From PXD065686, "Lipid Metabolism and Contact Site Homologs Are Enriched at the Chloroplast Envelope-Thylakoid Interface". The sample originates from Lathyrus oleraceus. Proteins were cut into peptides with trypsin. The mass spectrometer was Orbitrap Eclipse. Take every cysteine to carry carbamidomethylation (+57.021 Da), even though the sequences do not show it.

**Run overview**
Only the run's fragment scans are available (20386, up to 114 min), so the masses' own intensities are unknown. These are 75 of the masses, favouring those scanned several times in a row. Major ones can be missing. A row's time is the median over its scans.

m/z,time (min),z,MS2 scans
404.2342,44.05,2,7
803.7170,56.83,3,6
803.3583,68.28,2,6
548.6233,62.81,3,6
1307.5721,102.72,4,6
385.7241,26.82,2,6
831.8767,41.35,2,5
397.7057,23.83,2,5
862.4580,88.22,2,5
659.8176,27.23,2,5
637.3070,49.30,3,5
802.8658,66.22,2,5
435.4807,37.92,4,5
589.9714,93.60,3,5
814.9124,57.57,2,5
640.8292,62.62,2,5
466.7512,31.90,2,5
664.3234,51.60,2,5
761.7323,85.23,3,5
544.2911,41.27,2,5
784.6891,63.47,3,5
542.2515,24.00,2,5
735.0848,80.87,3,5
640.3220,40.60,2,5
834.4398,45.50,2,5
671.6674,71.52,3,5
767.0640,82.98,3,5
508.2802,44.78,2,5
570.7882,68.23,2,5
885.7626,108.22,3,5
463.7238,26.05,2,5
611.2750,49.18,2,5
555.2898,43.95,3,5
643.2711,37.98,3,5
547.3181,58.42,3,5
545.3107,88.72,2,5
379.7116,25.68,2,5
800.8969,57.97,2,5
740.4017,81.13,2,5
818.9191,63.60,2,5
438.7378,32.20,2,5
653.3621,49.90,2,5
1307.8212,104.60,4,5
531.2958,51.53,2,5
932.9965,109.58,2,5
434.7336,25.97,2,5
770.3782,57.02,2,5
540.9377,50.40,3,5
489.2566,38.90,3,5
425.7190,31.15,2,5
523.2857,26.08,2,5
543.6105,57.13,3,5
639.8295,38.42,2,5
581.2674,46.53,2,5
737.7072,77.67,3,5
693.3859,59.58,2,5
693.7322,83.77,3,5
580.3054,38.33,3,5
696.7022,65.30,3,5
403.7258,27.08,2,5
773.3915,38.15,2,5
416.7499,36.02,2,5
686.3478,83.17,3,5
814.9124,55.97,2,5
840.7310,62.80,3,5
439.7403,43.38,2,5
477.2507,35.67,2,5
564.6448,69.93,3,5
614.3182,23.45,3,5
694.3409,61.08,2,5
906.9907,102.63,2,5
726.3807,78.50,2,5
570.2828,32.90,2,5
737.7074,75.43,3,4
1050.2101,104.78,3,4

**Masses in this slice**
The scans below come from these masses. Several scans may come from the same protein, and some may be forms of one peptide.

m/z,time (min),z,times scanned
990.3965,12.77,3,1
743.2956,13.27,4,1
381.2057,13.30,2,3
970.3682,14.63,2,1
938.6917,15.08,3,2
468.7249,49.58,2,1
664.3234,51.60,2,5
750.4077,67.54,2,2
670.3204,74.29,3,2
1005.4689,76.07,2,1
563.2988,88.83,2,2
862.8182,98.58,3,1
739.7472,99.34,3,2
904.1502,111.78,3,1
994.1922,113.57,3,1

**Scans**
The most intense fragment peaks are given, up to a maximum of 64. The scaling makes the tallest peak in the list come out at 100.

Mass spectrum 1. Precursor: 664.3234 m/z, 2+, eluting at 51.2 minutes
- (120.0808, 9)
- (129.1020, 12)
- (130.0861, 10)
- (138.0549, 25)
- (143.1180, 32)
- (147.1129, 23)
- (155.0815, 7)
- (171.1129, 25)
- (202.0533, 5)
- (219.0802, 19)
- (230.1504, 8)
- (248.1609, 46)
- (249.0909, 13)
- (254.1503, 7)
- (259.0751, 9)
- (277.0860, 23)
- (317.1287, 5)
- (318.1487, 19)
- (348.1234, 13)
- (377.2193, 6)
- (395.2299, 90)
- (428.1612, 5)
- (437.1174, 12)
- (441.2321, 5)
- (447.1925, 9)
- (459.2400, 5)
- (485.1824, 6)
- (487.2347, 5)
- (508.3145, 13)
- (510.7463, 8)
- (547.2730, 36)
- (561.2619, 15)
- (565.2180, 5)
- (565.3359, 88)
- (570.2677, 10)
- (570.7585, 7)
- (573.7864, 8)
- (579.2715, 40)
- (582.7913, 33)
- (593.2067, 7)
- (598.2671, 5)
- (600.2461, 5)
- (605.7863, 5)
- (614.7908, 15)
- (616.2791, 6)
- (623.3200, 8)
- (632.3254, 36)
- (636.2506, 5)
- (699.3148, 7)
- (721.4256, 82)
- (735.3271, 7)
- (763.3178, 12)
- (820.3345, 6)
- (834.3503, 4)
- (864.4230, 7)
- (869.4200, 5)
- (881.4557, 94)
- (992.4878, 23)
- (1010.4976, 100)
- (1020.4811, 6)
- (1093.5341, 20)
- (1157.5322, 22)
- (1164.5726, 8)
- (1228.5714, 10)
Putative peptide: VAM[Oxidation]ECGVGIFTK - 99%
From: Protein RETICULATA-RELATED 4 (KIW84_074924, A0A9D5A168)
Peak annotations: 1010.4976 [y9+], 881.4557 [y8+], 395.2299 [y3+], 565.3359 [y5+], 721.4256 [y7+], 248.1609 [y2+], 579.2715 [y10++], 632.3254 [prec-CH4SO++], 547.2730 [y10-CH4SO++], 582.7913 [y11-CH4SO++], 143.1180 [a2+], 171.1129 [b2+], 992.4878 [y9-H2O+], 147.1129 [y1+], 277.0860 [int(M[Oxidation]E)], 1157.5322 [y10+], 1093.5341 [y10-CH4SO+], 219.0802 [int(AM[Oxidation])], 318.1487 [b3+], 614.7908 [y11++], 249.0909 [int(M[Oxidation]E-CO)], 348.1234 [int(AM[Oxidation]E)], 508.3145 [y4+], 437.1174 [int(M[Oxidation]EC)], 129.1020 [y1-H2O+], 763.3178 [b7+], 570.2677 [y10-H2O++], 130.0861 [y1-NH3+], 1228.5714 [y11+], 447.1925 [b4+], 120.0808 [immonium F], 259.0751 [int(M[Oxidation]E-H2O)], 1164.5726 [y11-CH4SO+], 230.1504 [y2-H2O+], 699.3148 [b7-CH4SO+], 864.4230 [y8-NH3+], 254.1503 [b3-CH4SO+], 570.7585 [y10-NH3++], 820.3345 [b8+], 377.2193 [y3-H2O+], 600.2461 [b6-CH4SO+], 869.4200 [b9-CH4SO+], 317.1287 [int(CGV)], 605.7863 [y11-H2O++], 441.2321 [y8++]

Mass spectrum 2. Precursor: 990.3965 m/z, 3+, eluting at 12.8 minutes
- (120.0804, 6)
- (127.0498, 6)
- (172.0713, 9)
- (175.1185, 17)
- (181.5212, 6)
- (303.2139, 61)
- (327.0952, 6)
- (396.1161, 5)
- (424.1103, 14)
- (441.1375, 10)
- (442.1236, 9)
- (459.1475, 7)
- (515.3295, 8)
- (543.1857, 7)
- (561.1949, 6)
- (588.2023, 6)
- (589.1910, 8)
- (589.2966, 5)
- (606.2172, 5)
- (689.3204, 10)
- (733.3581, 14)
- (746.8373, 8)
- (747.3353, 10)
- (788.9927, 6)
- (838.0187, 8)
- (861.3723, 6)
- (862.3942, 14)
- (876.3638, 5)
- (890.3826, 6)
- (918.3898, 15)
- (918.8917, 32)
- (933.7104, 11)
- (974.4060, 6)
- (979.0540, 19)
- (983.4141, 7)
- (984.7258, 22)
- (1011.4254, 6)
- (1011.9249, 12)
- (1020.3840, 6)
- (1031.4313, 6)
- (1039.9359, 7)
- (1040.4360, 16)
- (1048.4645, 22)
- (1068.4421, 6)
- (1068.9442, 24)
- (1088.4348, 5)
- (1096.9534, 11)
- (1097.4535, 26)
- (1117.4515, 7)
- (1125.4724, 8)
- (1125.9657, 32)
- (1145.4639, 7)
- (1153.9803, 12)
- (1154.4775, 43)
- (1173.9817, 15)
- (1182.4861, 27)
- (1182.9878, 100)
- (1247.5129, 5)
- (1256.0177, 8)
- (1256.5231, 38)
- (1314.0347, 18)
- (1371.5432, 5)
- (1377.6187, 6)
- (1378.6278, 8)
Putative peptide: GNGDDFGGGGGGGEGGGGDDSNKGEEGSNGDKR - 99%
From: Protein FATTY ACID EXPORT 2, chloroplastic (KIW84_040727, A0A9D5AQ56)
Peak annotations: 303.2139 [y2+], 918.8917 [y19++ isotope], 1182.4861 [y27++], 1097.4535 [y24++ isotope], 984.7258 [prec-NH3+++], 1048.4645 [y10+], 175.1185 [y1+], 1040.4360 [y22++ isotope], 918.3898 [y19++], 1173.9817 [y27-NH3++], 862.3942 [y8+], 733.3581 [y7+], 1011.9249 [y21++ isotope], 1153.9803 [y26++], 1096.9534 [y24++], 441.1375 [b5-H2O+], 747.3353 [y14++ isotope], 689.3204 [y13++], 172.0713 [b2+], 442.1236 [b5-NH3+], 1378.6278 [y13+ isotope], 1125.4724 [y25++], 589.1910 [b6-NH3+], 1256.0177 [y28++], 746.8373 [y14++], 459.1475 [b5+], 1039.9359 [y22++], 1145.4639 [y26-NH3++], 1031.4313 [y10-NH3+], 1377.6187 [y13+], 1068.4421 [y23++], 588.2023 [b6-H2O+], 1011.4254 [y21++], 974.4060 [y9-NH3+], 120.0804 [immonium F], 861.3723 [y17++], 327.0952 [b4-NH3+], 1088.4348 [y24-NH3++], 606.2172 [b6+], 589.2966 [y5+], 1247.5129 [y28-NH3++]

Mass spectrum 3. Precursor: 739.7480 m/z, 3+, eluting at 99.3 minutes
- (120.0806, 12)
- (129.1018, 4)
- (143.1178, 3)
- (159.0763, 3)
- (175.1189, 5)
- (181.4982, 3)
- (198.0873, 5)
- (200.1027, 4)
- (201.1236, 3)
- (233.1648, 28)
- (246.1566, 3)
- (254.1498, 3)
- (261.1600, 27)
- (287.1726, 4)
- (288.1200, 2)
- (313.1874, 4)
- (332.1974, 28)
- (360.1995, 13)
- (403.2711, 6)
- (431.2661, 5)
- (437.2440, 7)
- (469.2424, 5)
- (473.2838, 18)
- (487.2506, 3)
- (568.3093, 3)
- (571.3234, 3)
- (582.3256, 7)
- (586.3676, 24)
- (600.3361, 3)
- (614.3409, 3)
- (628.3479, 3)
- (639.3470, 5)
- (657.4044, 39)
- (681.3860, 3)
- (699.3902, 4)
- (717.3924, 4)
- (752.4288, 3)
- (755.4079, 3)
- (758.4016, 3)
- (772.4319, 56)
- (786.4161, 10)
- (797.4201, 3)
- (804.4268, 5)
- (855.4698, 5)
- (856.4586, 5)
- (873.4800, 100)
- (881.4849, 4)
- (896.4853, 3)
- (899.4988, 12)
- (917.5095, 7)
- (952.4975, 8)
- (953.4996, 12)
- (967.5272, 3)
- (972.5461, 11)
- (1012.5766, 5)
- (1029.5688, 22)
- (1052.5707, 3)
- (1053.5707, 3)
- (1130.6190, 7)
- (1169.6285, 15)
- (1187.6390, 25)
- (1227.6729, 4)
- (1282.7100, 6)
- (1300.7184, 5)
Putative peptide: LFAVGTGASLIGTGVTN[Deamidated]ALINAR - 99%
From: Protein RETICULATA-RELATED 4 (KIW84_074924, A0A9D5A168)
Peak annotations: 873.4800 [y8+], 772.4319 [y7+], 657.4044 [y6+], 332.1974 [b3+], 233.1648 [a2+], 261.1600 [b2+], 1187.6390 [y12+], 586.3676 [y5+], 1029.5688 [y10+], 473.2838 [y4+], 1169.6285 [y12-H2O+], 360.1995 [y3+], 120.0806 [immonium F], 899.4988 [b10-H2O+], 972.5461 [y9+], 786.4161 [b9-H2O+], 437.2440 [y8++], 917.5095 [b10+], 1130.6190 [y11+], 403.2711 [a4+], 1282.7100 [y13-H2O+], 1300.7184 [y13+], 804.4268 [b9+], 431.2661 [b4+], 1012.5766 [b11-H2O+], 856.4586 [y8-NH3+], 855.4698 [y8-H2O+], 175.1189 [y1+], 699.3902 [b8-H2O+], 1227.6729 [b14-H2O+], 717.3924 [b8+], 1052.5707 [y22++], 159.0763 [int(GT)], 755.4079 [y7-NH3+], 246.1566 [y2+], 201.1236 [int(SL)], 628.3479 [b7-H2O+], 571.3234 [b6-H2O+], 288.1200 [int(TN[Deamidated]A)]

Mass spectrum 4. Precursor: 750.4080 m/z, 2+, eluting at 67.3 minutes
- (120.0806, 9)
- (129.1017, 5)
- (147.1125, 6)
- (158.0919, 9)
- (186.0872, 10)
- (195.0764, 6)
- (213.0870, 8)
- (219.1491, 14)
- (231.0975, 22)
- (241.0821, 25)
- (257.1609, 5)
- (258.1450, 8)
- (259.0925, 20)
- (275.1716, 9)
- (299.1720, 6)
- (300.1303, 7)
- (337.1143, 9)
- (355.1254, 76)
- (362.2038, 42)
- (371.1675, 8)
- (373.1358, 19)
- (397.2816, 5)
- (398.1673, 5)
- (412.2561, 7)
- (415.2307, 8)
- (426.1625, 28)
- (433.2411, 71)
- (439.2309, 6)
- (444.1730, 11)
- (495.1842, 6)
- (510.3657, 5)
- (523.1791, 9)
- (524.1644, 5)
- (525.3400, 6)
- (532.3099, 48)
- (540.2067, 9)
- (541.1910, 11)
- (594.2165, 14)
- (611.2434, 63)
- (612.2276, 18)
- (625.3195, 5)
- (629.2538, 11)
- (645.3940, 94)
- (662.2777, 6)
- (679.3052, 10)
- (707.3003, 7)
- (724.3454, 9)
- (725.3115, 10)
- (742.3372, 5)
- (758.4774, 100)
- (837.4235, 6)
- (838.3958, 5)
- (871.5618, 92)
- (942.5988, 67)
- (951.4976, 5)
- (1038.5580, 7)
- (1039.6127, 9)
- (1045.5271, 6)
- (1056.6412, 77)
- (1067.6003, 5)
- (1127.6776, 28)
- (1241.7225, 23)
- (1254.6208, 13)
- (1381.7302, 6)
Putative peptide: EENANALILVASQK - 99%
From: Probable sodium/metabolite cotransporter BASS4, chloroplastic (KIW84_062931, A0A9D4W844)
Peak annotations: 758.4774 [y7+], 645.3940 [y6+], 871.5618 [y8+], 1056.6412 [y10+], 355.1254 [b3-H2O+], 433.2411 [y4+], 942.5988 [y9+], 611.2434 [b6-H2O+], 532.3099 [y5+], 362.2038 [y3+], 426.1625 [b4-H2O+], 1127.6776 [y11+], 241.0821 [b2-H2O+], 1241.7225 [y12+], 231.0975 [a2+], 259.0925 [b2+], 373.1358 [b3+], 612.2276 [b6-NH3+], 629.2538 [b6+], 541.1910 [b5-NH3+], 444.1730 [b4+], 725.3115 [b7-NH3+], 186.0872 [int(NA)], 158.0919 [int(NA-CO)], 275.1716 [y2+], 1039.6127 [y10-NH3+], 540.2067 [b5-H2O+], 258.1450 [y2-NH3+], 371.1675 [int(NANA)], 415.2307 [y4-H2O+], 300.1303 [int(NAN)], 412.2561 [int(NALI)], 147.1125 [y1+], 299.1720 [int(NAL)], 742.3372 [b7+], 129.1017 [y1-H2O+], 838.3958 [b8-NH3+], 397.2816 [int(ILVA)], 257.1609 [y2-H2O+]

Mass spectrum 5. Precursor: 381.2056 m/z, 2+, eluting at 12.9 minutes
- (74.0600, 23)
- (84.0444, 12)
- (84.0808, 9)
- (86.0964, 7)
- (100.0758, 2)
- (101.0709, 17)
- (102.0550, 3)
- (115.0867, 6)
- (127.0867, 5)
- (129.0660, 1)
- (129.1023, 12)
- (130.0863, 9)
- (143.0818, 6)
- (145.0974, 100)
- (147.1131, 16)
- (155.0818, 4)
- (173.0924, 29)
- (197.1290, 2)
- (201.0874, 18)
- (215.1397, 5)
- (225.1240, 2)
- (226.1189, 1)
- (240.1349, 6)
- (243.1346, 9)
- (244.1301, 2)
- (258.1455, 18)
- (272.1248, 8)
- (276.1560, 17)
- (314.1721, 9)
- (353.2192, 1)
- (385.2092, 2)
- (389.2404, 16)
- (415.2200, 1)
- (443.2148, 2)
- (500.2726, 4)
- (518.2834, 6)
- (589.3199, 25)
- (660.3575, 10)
Putative peptide: TAAELEK - 99%
From: Protein RETICULATA-RELATED 4 (KIW84_074924, A0A9D5A168)
Peak annotations: 145.0974 [a2+], 173.0924 [b2+], 589.3199 [y5+], 74.0600 [a1+], 258.1455 [y2-H2O+], 201.0874 [int(AE)], 276.1560 [y2+], 147.1131 [y1+], 389.2404 [y3+], 84.0444 [immonium E-H2O], 129.1023 [y1-H2O+], 660.3575 [y6+], 130.0863 [y1-NH3+], 84.0808 [immonium K-NH3], 314.1721 [int(AEL)], 243.1346 [int(EL)], 272.1248 [int(AAE)], 86.0964 [immonium L/I], 143.0818 [int(AA)], 518.2834 [y4+], 115.0867 [int(AA-CO)], 215.1397 [int(EL-CO)], 500.2726 [y4-H2O+], 155.0818 [b2-H2O+], 102.0550 [immonium E], 443.2148 [int(AELE)], 244.1301 [b3+], 385.2092 [int(AAEL)], 225.1240 [int(EL-H2O)], 226.1189 [b3-H2O+]

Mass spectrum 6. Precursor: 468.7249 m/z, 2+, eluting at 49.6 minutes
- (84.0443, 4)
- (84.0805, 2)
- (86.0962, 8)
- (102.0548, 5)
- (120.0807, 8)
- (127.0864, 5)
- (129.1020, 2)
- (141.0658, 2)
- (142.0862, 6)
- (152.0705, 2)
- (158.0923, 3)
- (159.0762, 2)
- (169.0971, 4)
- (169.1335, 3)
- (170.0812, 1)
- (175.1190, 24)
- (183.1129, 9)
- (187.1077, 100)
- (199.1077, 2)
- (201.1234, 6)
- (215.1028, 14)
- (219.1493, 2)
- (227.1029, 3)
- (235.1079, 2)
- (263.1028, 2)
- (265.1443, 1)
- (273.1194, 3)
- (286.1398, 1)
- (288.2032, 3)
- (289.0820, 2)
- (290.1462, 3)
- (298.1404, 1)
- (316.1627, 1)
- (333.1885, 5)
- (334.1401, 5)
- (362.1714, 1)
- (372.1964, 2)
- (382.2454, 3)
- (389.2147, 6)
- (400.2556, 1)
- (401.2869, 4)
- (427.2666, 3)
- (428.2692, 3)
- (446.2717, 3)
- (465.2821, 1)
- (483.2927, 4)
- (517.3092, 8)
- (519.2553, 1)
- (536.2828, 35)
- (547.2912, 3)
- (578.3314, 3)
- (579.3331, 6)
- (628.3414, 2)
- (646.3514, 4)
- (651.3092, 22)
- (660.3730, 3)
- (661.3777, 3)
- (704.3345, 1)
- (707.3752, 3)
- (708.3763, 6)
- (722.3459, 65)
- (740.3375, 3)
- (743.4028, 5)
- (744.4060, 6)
Putative peptide: DVADFVDR - 99%
From: Probable sodium/metabolite cotransporter BASS4, chloroplastic (KIW84_062931, A0A9D4W844)
Peak annotations: 187.1077 [a2+], 722.3459 [y6+], 536.2828 [y4+], 175.1190 [y1+], 651.3092 [y5+], 215.1028 [b2+], 120.0807 [immonium F], 389.2147 [y3+], 334.1401 [int(ADF)], 273.1194 [y2-NH3+], 290.1462 [y2+], 158.0923 [y1-NH3+], 235.1079 [int(DF-CO)], 263.1028 [int(DF)], 519.2553 [y4-NH3+], 286.1398 [b3+], 362.1714 [int(DFV)], 704.3345 [y6-H2O+]
Apparently also in the isolation window: KGLTM[Oxidation]LPEAISAR (3+, m/z 468.26): 333.1885 [y3+], 400.2556 [b4+], 446.2717 [y4+], 517.3092 [y5+], 547.2912 [b5+], 646.3514 [y6+], 660.3730 [b6+], 743.4028 [y7+]

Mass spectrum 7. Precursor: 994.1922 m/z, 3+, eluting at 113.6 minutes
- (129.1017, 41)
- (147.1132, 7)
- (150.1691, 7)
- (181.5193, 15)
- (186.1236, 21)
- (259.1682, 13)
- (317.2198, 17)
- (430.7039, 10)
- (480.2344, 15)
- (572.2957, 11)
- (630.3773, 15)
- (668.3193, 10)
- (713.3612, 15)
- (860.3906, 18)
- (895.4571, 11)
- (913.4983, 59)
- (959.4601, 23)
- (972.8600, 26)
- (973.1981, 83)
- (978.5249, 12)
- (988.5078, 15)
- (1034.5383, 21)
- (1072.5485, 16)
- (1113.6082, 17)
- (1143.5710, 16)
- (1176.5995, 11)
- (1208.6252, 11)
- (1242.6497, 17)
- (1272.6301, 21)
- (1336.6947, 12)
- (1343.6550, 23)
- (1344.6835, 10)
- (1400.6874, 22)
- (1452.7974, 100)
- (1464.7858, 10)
Putative peptide: NREEALM[Oxidation]VLAEAGKPLESLPADLAEAVK - 99%
From: Protein RETICULATA-RELATED 4 (KIW84_074924, A0A9D5A168)
Peak annotations: 1452.7974 [y14+], 973.1981 [prec-CH4SO+++ isotope], 913.4983 [y9+], 129.1017 [y1-H2O+], 972.8600 [prec-CH4SO+++], 1343.6550 [b12+], 959.4601 [b8+], 1400.6874 [b13+], 186.1236 [int(GK)], 1272.6301 [b11+], 1034.5383 [b19++], 860.3906 [b7+], 317.2198 [y3+], 1242.6497 [y12+], 1113.6082 [y11+], 1072.5485 [b9+], 1143.5710 [b10+], 480.2344 [b8++], 713.3612 [b6+], 988.5078 [prec-NH3+++], 630.3773 [y6+], 1336.6947 [b13-CH4SO+], 895.4571 [b8-CH4SO+], 1208.6252 [b11-CH4SO+], 572.2957 [b10++], 430.7039 [b7++], 1464.7858 [b14-CH4SO+], 147.1132 [y1+]

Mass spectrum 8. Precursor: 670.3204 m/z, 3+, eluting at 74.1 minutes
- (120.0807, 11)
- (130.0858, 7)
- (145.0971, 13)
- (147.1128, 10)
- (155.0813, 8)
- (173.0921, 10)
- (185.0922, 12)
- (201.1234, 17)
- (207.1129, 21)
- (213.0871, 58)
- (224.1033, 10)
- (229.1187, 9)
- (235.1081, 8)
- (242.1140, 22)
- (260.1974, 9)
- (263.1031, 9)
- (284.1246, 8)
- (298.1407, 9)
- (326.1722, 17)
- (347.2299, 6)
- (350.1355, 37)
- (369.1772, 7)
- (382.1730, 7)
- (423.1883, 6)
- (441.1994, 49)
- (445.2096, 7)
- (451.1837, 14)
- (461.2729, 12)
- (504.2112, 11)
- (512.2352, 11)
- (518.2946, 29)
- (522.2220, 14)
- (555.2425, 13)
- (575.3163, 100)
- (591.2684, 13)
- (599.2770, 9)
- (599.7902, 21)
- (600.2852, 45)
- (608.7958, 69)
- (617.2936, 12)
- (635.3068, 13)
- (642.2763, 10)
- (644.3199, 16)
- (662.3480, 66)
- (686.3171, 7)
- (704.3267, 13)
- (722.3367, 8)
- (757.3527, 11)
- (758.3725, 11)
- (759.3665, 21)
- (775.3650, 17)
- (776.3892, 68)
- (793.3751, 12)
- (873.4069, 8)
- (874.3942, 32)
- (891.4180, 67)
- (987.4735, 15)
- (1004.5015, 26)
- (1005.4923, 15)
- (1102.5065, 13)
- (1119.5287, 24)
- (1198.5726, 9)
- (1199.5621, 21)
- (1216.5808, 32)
Putative peptide: ATSFDLSAPDLDNSGGGGSIK - 99%
From: Protein FATTY ACID EXPORT 2, chloroplastic (KIW84_040727, A0A9D5AQ56)
Peak annotations: 575.3163 [y7+], 608.7958 [y13++], 776.3892 [y9+], 891.4180 [y10+], 662.3480 [y8+], 213.0871 [int(PD)], 441.1994 [int(PDLD)], 600.2852 [y13-NH3++], 350.1355 [int(SFD)], 874.3942 [y10-NH3+], 1216.5808 [y13+], 518.2946 [y6+], 1004.5015 [y11+], 1119.5287 [y12+], 242.1140 [b3-H2O+], 759.3665 [y9-NH3+], 599.7902 [y13-H2O++], 207.1129 [int(SF-CO)], 1199.5621 [y13-NH3+], 775.3650 [b8-H2O+], 326.1722 [int(PDL)], 201.1234 [int(LS)], 644.3199 [y14++], 987.4735 [y11-NH3+], 451.1837 [int(TSFD)], 522.2220 [b5+], 145.0971 [a2+], 635.3068 [b6+], 555.2425 [int(PDLDN)], 1102.5065 [y12-NH3+], 704.3267 [b7-H2O+], 461.2729 [y5+], 185.0922 [int(PD-CO)], 617.2936 [b6-H2O+], 793.3751 [b8+], 120.0807 [immonium F], 504.2112 [b5-H2O+], 147.1128 [y1+], 173.0921 [b2+], 642.2763 [int(PDLDNS)], 1198.5726 [y13-H2O+], 260.1974 [y2+], 229.1187 [int(DL)], 263.1031 [int(FD)], 284.1246 [int(APD)], 873.4069 [y10-H2O+], 235.1081 [int(SF)], 722.3367 [b7+], 155.0813 [b2-H2O+], 130.0858 [y1-NH3+], 347.2299 [y3+]

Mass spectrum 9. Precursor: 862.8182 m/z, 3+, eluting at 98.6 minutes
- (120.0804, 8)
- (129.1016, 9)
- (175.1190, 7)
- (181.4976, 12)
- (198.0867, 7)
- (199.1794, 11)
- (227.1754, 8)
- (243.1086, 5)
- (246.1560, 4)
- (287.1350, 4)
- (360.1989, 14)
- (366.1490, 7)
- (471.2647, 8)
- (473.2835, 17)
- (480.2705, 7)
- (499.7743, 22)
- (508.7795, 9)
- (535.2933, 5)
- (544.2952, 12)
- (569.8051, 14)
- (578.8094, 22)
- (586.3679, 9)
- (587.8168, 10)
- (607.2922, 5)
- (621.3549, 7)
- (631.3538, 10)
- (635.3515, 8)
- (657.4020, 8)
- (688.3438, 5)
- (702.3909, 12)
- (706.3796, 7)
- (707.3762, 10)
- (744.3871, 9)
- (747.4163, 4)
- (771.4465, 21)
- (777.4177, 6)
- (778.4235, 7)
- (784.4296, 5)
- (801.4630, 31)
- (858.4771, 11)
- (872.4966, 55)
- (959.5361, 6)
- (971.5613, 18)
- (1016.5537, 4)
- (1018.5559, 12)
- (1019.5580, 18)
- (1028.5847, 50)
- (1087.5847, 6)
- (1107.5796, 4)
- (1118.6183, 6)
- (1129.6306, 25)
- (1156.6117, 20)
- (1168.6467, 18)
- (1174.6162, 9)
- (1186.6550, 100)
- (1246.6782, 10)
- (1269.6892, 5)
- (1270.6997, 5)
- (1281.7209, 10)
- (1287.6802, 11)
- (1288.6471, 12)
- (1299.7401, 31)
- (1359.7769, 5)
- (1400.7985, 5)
Compared with scan 3, the neutral mass is about 369.21 Da heavier. Recurring here: scan 3's y1+, y2+, y3+, y4+, y5+ and y6+.
Putative peptide: NGAKLFAVGTGASLIGTGVTNALINAR - 99%
From: Protein RETICULATA-RELATED 4 (KIW84_074924, A0A9D5A168)
Peak annotations: 1186.6550 [y12+], 872.4966 [y8+], 1028.5847 [y10+], 801.4630 [b8+], 1299.7401 [y13+], 1129.6306 [y11+], 499.7743 [b11-H2O++], 578.8094 [b13-H2O++], 771.4465 [y7+], 1156.6117 [b13-H2O+], 1168.6467 [y12-H2O+], 971.5613 [y9+], 473.2835 [y4+], 360.1989 [y3+], 702.3909 [b7+], 544.2952 [b12++], 199.1794 [int(LI-CO)], 858.4771 [b9+], 587.8168 [b13++], 1281.7209 [y13-H2O+], 631.3538 [b6+], 586.3679 [y5+], 508.7795 [b11++], 1174.6162 [b13+], 635.3515 [b14-H2O++], 120.0804 [immonium F], 227.1754 [int(LI)], 657.4020 [y6+], 471.2647 [b10-H2O++], 175.1190 [y1+], 480.2705 [b10++], 1087.5847 [b12+], 959.5361 [b10+], 243.1086 [b3+], 1400.7985 [b15+], 784.4296 [b8-NH3+], 535.2933 [b12-H2O++], 1270.6997 [b14-H2O+ isotope], 1269.6892 [b14-H2O+], 287.1350 [int(TNA)], 1016.5537 [b11+], 246.1560 [y2+]

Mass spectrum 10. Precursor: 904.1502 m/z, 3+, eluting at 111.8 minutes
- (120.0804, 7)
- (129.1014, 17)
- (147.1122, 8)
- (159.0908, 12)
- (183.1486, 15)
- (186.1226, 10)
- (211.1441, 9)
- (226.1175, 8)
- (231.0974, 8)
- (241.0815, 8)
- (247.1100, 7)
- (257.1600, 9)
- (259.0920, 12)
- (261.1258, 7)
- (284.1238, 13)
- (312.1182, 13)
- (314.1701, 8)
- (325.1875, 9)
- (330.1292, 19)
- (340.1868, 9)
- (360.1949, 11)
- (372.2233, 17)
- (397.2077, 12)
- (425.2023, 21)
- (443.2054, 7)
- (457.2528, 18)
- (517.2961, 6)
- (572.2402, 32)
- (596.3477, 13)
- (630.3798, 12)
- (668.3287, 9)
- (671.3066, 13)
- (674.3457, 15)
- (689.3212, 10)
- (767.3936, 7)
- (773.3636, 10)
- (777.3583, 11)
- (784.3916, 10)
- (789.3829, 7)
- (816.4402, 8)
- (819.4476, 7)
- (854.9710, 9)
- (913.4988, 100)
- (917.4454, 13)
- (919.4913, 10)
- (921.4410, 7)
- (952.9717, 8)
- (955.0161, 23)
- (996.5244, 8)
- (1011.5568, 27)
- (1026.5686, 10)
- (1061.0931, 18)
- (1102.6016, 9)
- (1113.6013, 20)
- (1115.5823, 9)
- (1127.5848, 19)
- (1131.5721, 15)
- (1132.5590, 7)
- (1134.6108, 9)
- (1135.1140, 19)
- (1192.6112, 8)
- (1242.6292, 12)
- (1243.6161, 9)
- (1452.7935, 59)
Against scan 7, the neutral mass is about 270.13 Da lighter. Recurring here: that scan's y1+, y6+, y9+, y11+ and y14+. Shifted by that mass: scan 7's b8+ to 689.3212 (b6+ here).
Putative peptide: EEALM[Oxidation]VLAEAGKPLESLPADLAEAVK - 99%
From: Protein RETICULATA-RELATED 4 (KIW84_074924, A0A9D5A168)
Peak annotations: 913.4988 [y9+], 1452.7935 [y14+], 572.2402 [b5-H2O+], 1011.5568 [y20++], 955.0161 [y19++], 425.2023 [b4-H2O+], 1113.6013 [y11+], 1135.1140 [y22++ isotope], 330.1292 [b3+], 1061.0931 [y21++], 457.2528 [y9++], 129.1014 [y1-H2O+], 183.1486 [int(PL-CO)], 284.1238 [int(PAD)], 671.3066 [b6-H2O+], 312.1182 [b3-H2O+], 630.3798 [y6+], 259.0920 [b2+], 397.2077 [int(LPAD)], 360.1949 [int(LM[Oxidation]V)], 919.4913 [y18++], 689.3212 [b6+], 1026.5686 [y10+], 784.3916 [b7-H2O+], 186.1226 [int(GK)], 340.1868 [int(PLE)], 1134.6108 [y22++], 1102.6016 [y22-CH4SO++], 211.1441 [int(PL)], 257.1600 [int(AGK)], 854.9710 [y17++], 147.1122 [y1+], 241.0815 [b2-H2O+], 231.0974 [a2+], 314.1701 [int(EAL)], 816.4402 [y8+], 819.4476 [y16++], 247.1100 [int(M[Oxidation]V)], 261.1258 [int(LM[Oxidation])], 443.2054 [b4+], 517.2961 [y5+]

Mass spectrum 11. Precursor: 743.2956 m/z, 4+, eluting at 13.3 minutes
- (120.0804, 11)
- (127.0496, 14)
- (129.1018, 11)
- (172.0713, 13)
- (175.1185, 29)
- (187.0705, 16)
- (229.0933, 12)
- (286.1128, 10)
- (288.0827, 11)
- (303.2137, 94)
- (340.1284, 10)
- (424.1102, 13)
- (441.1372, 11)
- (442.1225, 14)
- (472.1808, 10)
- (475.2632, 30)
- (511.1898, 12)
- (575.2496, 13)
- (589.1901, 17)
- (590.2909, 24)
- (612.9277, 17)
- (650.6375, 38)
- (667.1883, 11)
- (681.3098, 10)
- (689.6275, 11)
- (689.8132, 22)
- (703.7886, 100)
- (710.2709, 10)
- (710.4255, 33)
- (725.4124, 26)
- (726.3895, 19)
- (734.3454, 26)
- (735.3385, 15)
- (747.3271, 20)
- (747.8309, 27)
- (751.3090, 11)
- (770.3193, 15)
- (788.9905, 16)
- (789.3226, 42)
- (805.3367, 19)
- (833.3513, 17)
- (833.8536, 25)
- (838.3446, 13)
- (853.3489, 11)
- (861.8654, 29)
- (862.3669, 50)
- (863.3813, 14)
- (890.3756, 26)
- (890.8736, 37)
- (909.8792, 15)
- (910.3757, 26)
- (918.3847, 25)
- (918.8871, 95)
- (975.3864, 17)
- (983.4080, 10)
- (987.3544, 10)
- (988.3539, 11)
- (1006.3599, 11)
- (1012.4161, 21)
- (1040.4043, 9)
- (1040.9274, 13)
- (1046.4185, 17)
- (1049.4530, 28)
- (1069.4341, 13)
Relative to scan 2, this peptide measures about 0.99 Da heavier. Shared peaks include scan 2's b2+, y1+ and y2+. Moved by the same mass, divided by the ion's charge: scan 2's y5+ to 590.2909, y7+ to 734.3454, y8+ to 863.3813, y10+ to 1049.4530, y13++ to 689.8132.
Putative peptide: GNGDDFGGGGGGGEGGGGDDSNKGEEGSN[Deamidated]GDKR - 98%
From: Protein FATTY ACID EXPORT 2, chloroplastic (KIW84_040727, A0A9D5AQ56)
Peak annotations: 918.8871 [y19++], 303.2137 [y2+], 862.3669 [y17++ isotope], 789.3226 [y27+++ isotope], 890.8736 [y18++ isotope], 475.2632 [y4+], 175.1185 [y1+], 861.8654 [y17++], 1049.4530 [y10+], 747.8309 [y14++ isotope], 734.3454 [y7+], 910.3757 [y19-NH3++], 890.3756 [y18++], 833.8536 [y16++ isotope], 590.2909 [y5+], 689.8132 [y13++], 747.3271 [y14++], 612.9277 [y19+++], 589.1901 [b6-NH3+], 833.3513 [y16++], 187.0705 [int(GE)], 788.9905 [y27+++], 909.8792 [y19-H2O++], 863.3813 [y8+], 442.1225 [b5-NH3+], 172.0713 [b2+], 229.0933 [b3+], 288.0827 [int(GDD)], 441.1372 [b5-H2O+], 988.3539 [b13-H2O+ isotope], 120.0804 [immonium F], 853.3489 [y17-NH3++], 987.3544 [b13-H2O+], 983.4080 [y20++]

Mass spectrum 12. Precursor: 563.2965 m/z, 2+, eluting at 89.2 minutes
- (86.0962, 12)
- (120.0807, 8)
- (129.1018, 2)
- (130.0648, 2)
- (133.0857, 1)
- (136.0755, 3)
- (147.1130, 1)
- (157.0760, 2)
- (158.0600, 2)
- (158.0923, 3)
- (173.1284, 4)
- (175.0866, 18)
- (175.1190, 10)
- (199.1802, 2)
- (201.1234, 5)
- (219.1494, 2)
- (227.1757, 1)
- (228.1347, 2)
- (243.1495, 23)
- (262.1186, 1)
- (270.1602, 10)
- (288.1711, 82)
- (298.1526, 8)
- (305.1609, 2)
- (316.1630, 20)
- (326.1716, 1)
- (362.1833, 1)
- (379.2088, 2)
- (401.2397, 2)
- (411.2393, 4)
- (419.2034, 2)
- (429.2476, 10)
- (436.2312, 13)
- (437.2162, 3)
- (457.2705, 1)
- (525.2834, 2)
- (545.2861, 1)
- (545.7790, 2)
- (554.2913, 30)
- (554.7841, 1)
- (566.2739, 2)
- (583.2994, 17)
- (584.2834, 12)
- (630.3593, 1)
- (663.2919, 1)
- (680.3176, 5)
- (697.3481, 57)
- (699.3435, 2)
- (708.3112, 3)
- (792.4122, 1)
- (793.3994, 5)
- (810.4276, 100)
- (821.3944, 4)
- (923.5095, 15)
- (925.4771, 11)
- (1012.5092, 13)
Putative peptide: W[Oxidation]LLNFGGFR - 90%
From: Protein RETICULATA-RELATED 4 (KIW84_074924, A0A9D5A168)
Peak annotations: 810.4276 [y7+], 288.1711 [a2+], 697.3481 [y6+], 554.2913 [prec-H2O++], 316.1630 [b2+], 175.0866 [a1+], 583.2994 [y5+], 923.5095 [y8+], 436.2312 [y4+], 86.0962 [immonium L/I], 175.1190 [y1+], 429.2476 [b3+], 298.1526 [b2-H2O+], 120.0807 [immonium F], 680.3176 [y6-NH3+], 793.3994 [y7-NH3+], 411.2393 [b3-H2O+], 158.0923 [y1-NH3+], 419.2034 [y4-NH3+], 566.2739 [y5-NH3+], 525.2834 [b4-H2O+], 379.2088 [y3+], 199.1802 [int(LL-CO)], 305.1609 [y2-NH3+], 228.1347 [int(LN)], 227.1757 [int(LL)], 262.1186 [int(NF)], 554.7841 [prec-NH3++], 362.1833 [y3-NH3+]

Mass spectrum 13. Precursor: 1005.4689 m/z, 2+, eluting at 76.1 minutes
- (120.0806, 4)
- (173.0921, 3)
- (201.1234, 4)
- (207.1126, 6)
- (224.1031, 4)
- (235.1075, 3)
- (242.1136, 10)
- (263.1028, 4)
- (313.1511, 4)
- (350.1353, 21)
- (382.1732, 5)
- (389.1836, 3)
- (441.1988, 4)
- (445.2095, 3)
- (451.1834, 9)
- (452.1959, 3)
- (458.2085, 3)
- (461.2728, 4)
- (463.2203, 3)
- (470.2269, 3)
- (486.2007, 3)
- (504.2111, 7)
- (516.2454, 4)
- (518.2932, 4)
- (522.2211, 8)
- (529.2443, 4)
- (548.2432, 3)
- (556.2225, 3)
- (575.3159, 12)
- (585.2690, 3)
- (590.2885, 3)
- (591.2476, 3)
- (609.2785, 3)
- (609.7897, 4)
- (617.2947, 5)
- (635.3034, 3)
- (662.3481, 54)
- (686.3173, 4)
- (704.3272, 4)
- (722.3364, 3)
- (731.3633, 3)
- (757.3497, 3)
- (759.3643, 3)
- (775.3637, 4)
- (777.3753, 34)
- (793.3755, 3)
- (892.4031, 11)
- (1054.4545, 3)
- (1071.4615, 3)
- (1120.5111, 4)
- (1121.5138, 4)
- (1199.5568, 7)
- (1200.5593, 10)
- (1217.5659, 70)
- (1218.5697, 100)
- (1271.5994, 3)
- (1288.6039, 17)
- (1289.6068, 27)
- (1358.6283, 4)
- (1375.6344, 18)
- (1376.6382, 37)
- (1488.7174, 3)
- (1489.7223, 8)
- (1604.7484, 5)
Relative to scan 8, this peptide measures about 0.98 Da heavier. The peaks in common include scan 8's b5+, b6+, b7+, b8+, y5+, y6+, y7+ and y8+. Moved by the same mass: that scan's y9+ to 777.3753, y10+ to 892.4031, y12+ to 1120.5111, y13+ to 1217.5659.
Putative peptide: ATSFDLSAPDLDN[Deamidated]SGGGGSIK - 98%
From: Protein FATTY ACID EXPORT 2, chloroplastic (KIW84_040727, A0A9D5AQ56)
Peak annotations: 1218.5697 [y13+ isotope], 1217.5659 [y13+], 662.3481 [y8+], 777.3753 [y9+], 350.1353 [int(SFD)], 1375.6344 [y15+], 1288.6039 [y14+], 575.3159 [y7+], 892.4031 [y10+], 242.1136 [b3-H2O+], 1200.5593 [y13-H2O+ isotope], 451.1834 [int(TSFD)], 522.2211 [b5+], 1199.5568 [y13-H2O+], 504.2111 [b5-H2O+], 207.1126 [int(SF-CO)], 617.2947 [b6-H2O+], 775.3637 [b8-H2O+], 120.0806 [immonium F], 1121.5138 [y12+ isotope], 441.1988 [int(PDLD)], 704.3272 [b7-H2O+], 1120.5111 [y12+], 518.2932 [y6+], 263.1028 [int(FD)], 201.1234 [int(LS)], 461.2728 [y5+], 635.3034 [b6+], 793.3755 [b8+], 463.2203 [int(SFDL)], 235.1075 [int(SF)], 1488.7174 [y16+], 722.3364 [b7+], 759.3643 [y9-H2O+], 173.0921 [b2+], 556.2225 [int(PDLDN[Deamidated])], 389.1836 [b4-H2O+]

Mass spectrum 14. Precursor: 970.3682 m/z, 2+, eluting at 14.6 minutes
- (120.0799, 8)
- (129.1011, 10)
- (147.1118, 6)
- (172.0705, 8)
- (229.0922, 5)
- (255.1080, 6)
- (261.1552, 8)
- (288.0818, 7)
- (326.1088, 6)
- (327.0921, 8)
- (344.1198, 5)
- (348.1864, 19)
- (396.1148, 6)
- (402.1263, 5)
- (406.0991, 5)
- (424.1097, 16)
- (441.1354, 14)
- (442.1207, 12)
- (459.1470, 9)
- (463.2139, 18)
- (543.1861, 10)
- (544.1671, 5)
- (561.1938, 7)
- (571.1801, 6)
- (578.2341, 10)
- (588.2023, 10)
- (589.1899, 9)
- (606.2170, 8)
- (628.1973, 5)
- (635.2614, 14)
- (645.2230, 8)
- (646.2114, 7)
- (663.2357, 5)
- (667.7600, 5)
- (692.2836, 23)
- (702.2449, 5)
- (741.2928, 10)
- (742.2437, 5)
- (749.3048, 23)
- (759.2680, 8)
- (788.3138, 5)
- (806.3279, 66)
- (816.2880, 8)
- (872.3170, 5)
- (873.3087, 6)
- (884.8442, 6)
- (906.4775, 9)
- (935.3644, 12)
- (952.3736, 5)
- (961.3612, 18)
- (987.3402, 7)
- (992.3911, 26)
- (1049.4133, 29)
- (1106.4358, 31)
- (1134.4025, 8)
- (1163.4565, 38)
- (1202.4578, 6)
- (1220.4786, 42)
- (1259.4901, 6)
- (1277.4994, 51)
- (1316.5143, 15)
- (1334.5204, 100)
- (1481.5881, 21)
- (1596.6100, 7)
Relative to scan 2, the neutral mass is about 1029.45 Da lighter. The peaks in common include scan 2's b2+, b5+ and b6+. Shifted by that mass, divided by the ion's charge: that scan's y27++ to 667.7600 (y17++ here), y28++ to 741.2928 (y18++ here).
Putative peptide: GNGDDFGGGGGGGEGGGGDDSNK - 99%
From: Protein FATTY ACID EXPORT 2, chloroplastic (KIW84_040727, A0A9D5AQ56)
Peak annotations: 1334.5204 [y17+], 806.3279 [y9+], 1277.4994 [y16+], 1220.4786 [y15+], 1163.4565 [y14+], 1106.4358 [y13+], 1049.4133 [y12+], 992.3911 [y11+], 749.3048 [y8+], 692.2836 [y7+], 1481.5881 [y18+], 348.1864 [y3+], 463.2139 [y4+], 961.3612 [prec-H2O++], 1316.5143 [y17-H2O+], 441.1354 [b5-H2O+], 635.2614 [y6+], 442.1207 [b5-NH3+], 935.3644 [y10+], 578.2341 [y5+], 129.1011 [y1-H2O+], 741.2928 [y18++], 588.2023 [b6-H2O+], 589.1899 [b6-NH3+], 459.1470 [b5+], 261.1552 [y2+], 120.0799 [immonium F], 645.2230 [b7-H2O+], 172.0705 [b2+], 1134.4025 [b14+], 816.2880 [b10-H2O+], 759.2680 [b9-H2O+], 327.0921 [b4-NH3+], 606.2170 [b6+], 987.3402 [b13-H2O+], 1596.6100 [y19+], 288.0818 [int(GDD)], 646.2114 [b7-NH3+], 147.1118 [y1+], 326.1088 [b4-H2O+], 1202.4578 [y15-H2O+], 1259.4901 [y16-H2O+], 884.8442 [y21++], 873.3087 [b11-H2O+], 702.2449 [b8-H2O+], 402.1263 [int(NGDD)], 663.2357 [b7+], 229.0922 [b3+], 788.3138 [y9-H2O+], 667.7600 [y17++], 344.1198 [b4+]

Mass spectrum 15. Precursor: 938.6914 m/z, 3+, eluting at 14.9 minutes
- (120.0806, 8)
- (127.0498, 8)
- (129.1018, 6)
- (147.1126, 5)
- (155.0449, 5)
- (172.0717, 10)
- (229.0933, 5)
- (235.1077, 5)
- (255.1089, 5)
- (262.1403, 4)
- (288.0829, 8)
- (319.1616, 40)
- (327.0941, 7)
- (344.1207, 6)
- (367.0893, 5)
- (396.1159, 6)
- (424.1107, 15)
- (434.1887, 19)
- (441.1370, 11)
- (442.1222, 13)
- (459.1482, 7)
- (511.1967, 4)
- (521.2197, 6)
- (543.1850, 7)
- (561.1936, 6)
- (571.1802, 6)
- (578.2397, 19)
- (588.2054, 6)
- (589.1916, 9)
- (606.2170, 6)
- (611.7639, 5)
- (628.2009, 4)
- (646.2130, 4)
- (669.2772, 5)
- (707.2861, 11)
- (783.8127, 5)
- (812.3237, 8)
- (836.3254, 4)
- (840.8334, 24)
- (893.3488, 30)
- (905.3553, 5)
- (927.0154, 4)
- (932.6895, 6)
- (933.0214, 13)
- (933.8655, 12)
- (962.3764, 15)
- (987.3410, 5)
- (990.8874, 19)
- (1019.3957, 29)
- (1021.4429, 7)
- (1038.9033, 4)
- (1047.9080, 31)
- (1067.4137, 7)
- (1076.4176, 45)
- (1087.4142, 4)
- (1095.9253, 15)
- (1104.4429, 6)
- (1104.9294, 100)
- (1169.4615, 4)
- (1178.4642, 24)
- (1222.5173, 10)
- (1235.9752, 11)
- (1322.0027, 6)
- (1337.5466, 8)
Against scan 11, the neutral mass is about 156.10 Da lighter. The peaks in common include that scan's b2+ and b3+. Shifted by that mass: that scan's y2+ to 147.1126 (y1+ here), y4+ to 319.1616 (y3+ here), y5+ to 434.1887 (y4+ here), y7+ to 578.2397 (y6+ here), y8+ to 707.2861 (y7+ here).
Putative peptide: GNGDDFGGGGGGGEGGGGDDSNKGEEGSN[Deamidated]GDK - 99%
From: Protein FATTY ACID EXPORT 2, chloroplastic (KIW84_040727, A0A9D5AQ56)
Peak annotations: 1104.9294 [y26++], 1076.4176 [y25++], 319.1616 [y3+], 1047.9080 [y24++], 893.3488 [y9+], 1019.3957 [y23++], 1178.4642 [y27++], 840.8334 [y18++], 990.8874 [y22++], 578.2397 [y6+], 434.1887 [y4+], 1095.9253 [y26-H2O++], 962.3764 [y21++], 933.0214 [prec-NH3+++], 442.1222 [b5-NH3+], 933.8655 [y20++], 707.2861 [y7+], 1235.9752 [y28++], 441.1370 [b5-H2O+], 1222.5173 [y12+], 172.0717 [b2+], 589.1916 [b6-NH3+], 812.3237 [y17++], 120.0806 [immonium F], 288.0829 [int(GDD)], 1337.5466 [y13+], 327.0941 [b4-NH3+], 1021.4429 [y10+], 459.1482 [b5+], 1067.4137 [y25-H2O++], 932.6895 [prec-H2O+++], 344.1207 [b4+], 521.2197 [y5+], 129.1018 [y1-H2O+], 1322.0027 [y30++], 606.2170 [b6+], 588.2054 [b6-H2O+], 905.3553 [y19++], 147.1126 [y1+], 229.0933 [b3+], 669.2772 [y13++], 783.8127 [y16++], 611.7639 [y12++], 155.0449 [b2-NH3+], 1038.9033 [y24-H2O++], 1169.4615 [y27-H2O++], 646.2130 [b7-NH3+], 836.3254 [y8+], 262.1403 [y2+]

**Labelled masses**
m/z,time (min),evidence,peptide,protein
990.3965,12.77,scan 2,GNGDDFGGGGGGGEGGGGDDSNKGEEGSNGDKR,"Protein FATTY ACID EXPORT 2, chloroplastic (A0A9D5AQ56)"
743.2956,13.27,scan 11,GNGDDFGGGGGGGEGGGGDDSNKGEEGSN[Deamidated]GDKR,"Protein FATTY ACID EXPORT 2, chloroplastic (A0A9D5AQ56)"
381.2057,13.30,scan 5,TAAELEK,Protein RETICULATA-RELATED 4 (A0A9D5A168)
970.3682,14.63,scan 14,GNGDDFGGGGGGGEGGGGDDSNK,"Protein FATTY ACID EXPORT 2, chloroplastic (A0A9D5AQ56)"
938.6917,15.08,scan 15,GNGDDFGGGGGGGEGGGGDDSNKGEEGSN[Deamidated]GDK,"Protein FATTY ACID EXPORT 2, chloroplastic (A0A9D5AQ56)"
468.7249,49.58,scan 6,DVADFVDR,"Probable sodium/metabolite cotransporter BASS4, chloroplastic (A0A9D4W844)"
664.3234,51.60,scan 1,VAM[Oxidation]ECGVGIFTK,Protein RETICULATA-RELATED 4 (A0A9D5A168)
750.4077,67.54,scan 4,EENANALILVASQK,"Probable sodium/metabolite cotransporter BASS4, chloroplastic (A0A9D4W844)"
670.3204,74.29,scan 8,ATSFDLSAPDLDNSGGGGSIK,"Protein FATTY ACID EXPORT 2, chloroplastic (A0A9D5AQ56)"
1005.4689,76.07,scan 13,ATSFDLSAPDLDN[Deamidated]SGGGGSIK,"Protein FATTY ACID EXPORT 2, chloroplastic (A0A9D5AQ56)"
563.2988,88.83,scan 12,W[Oxidation]LLNFGGFR,Protein RETICULATA-RELATED 4 (A0A9D5A168)
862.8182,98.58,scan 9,NGAKLFAVGTGASLIGTGVTNALINAR,Protein RETICULATA-RELATED 4 (A0A9D5A168)
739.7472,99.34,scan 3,LFAVGTGASLIGTGVTN[Deamidated]ALINAR,Protein RETICULATA-RELATED 4 (A0A9D5A168)
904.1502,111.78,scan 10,EEALM[Oxidation]VLAEAGKPLESLPADLAEAVK,Protein RETICULATA-RELATED 4 (A0A9D5A168)
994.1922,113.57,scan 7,NREEALM[Oxidation]VLAEAGKPLESLPADLAEAVK,Protein RETICULATA-RELATED 4 (A0A9D5A168)

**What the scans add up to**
- Scans 1, 3, 5, 7, 9, 10 and 12: 7 peptides of Protein RETICULATA-RELATED 4 (KIW84_074924, A0A9D5A168). These scans cover residues 94-121, 144-152, 165-183 and 263-289 of its 380 residues.
- Scans 2, 8, 11, 13, 14 and 15: 4 peptides of Protein FATTY ACID EXPORT 2, chloroplastic (KIW84_040727, A0A9D5AQ56). These scans cover residues 61-114 of its 225 residues.
- Scans 4 and 6: 2 peptides of Probable sodium/metabolite cotransporter BASS4, chloroplastic (KIW84_062931, A0A9D4W844). These scans cover residues 266-273 and 348-361 of its 414 residues.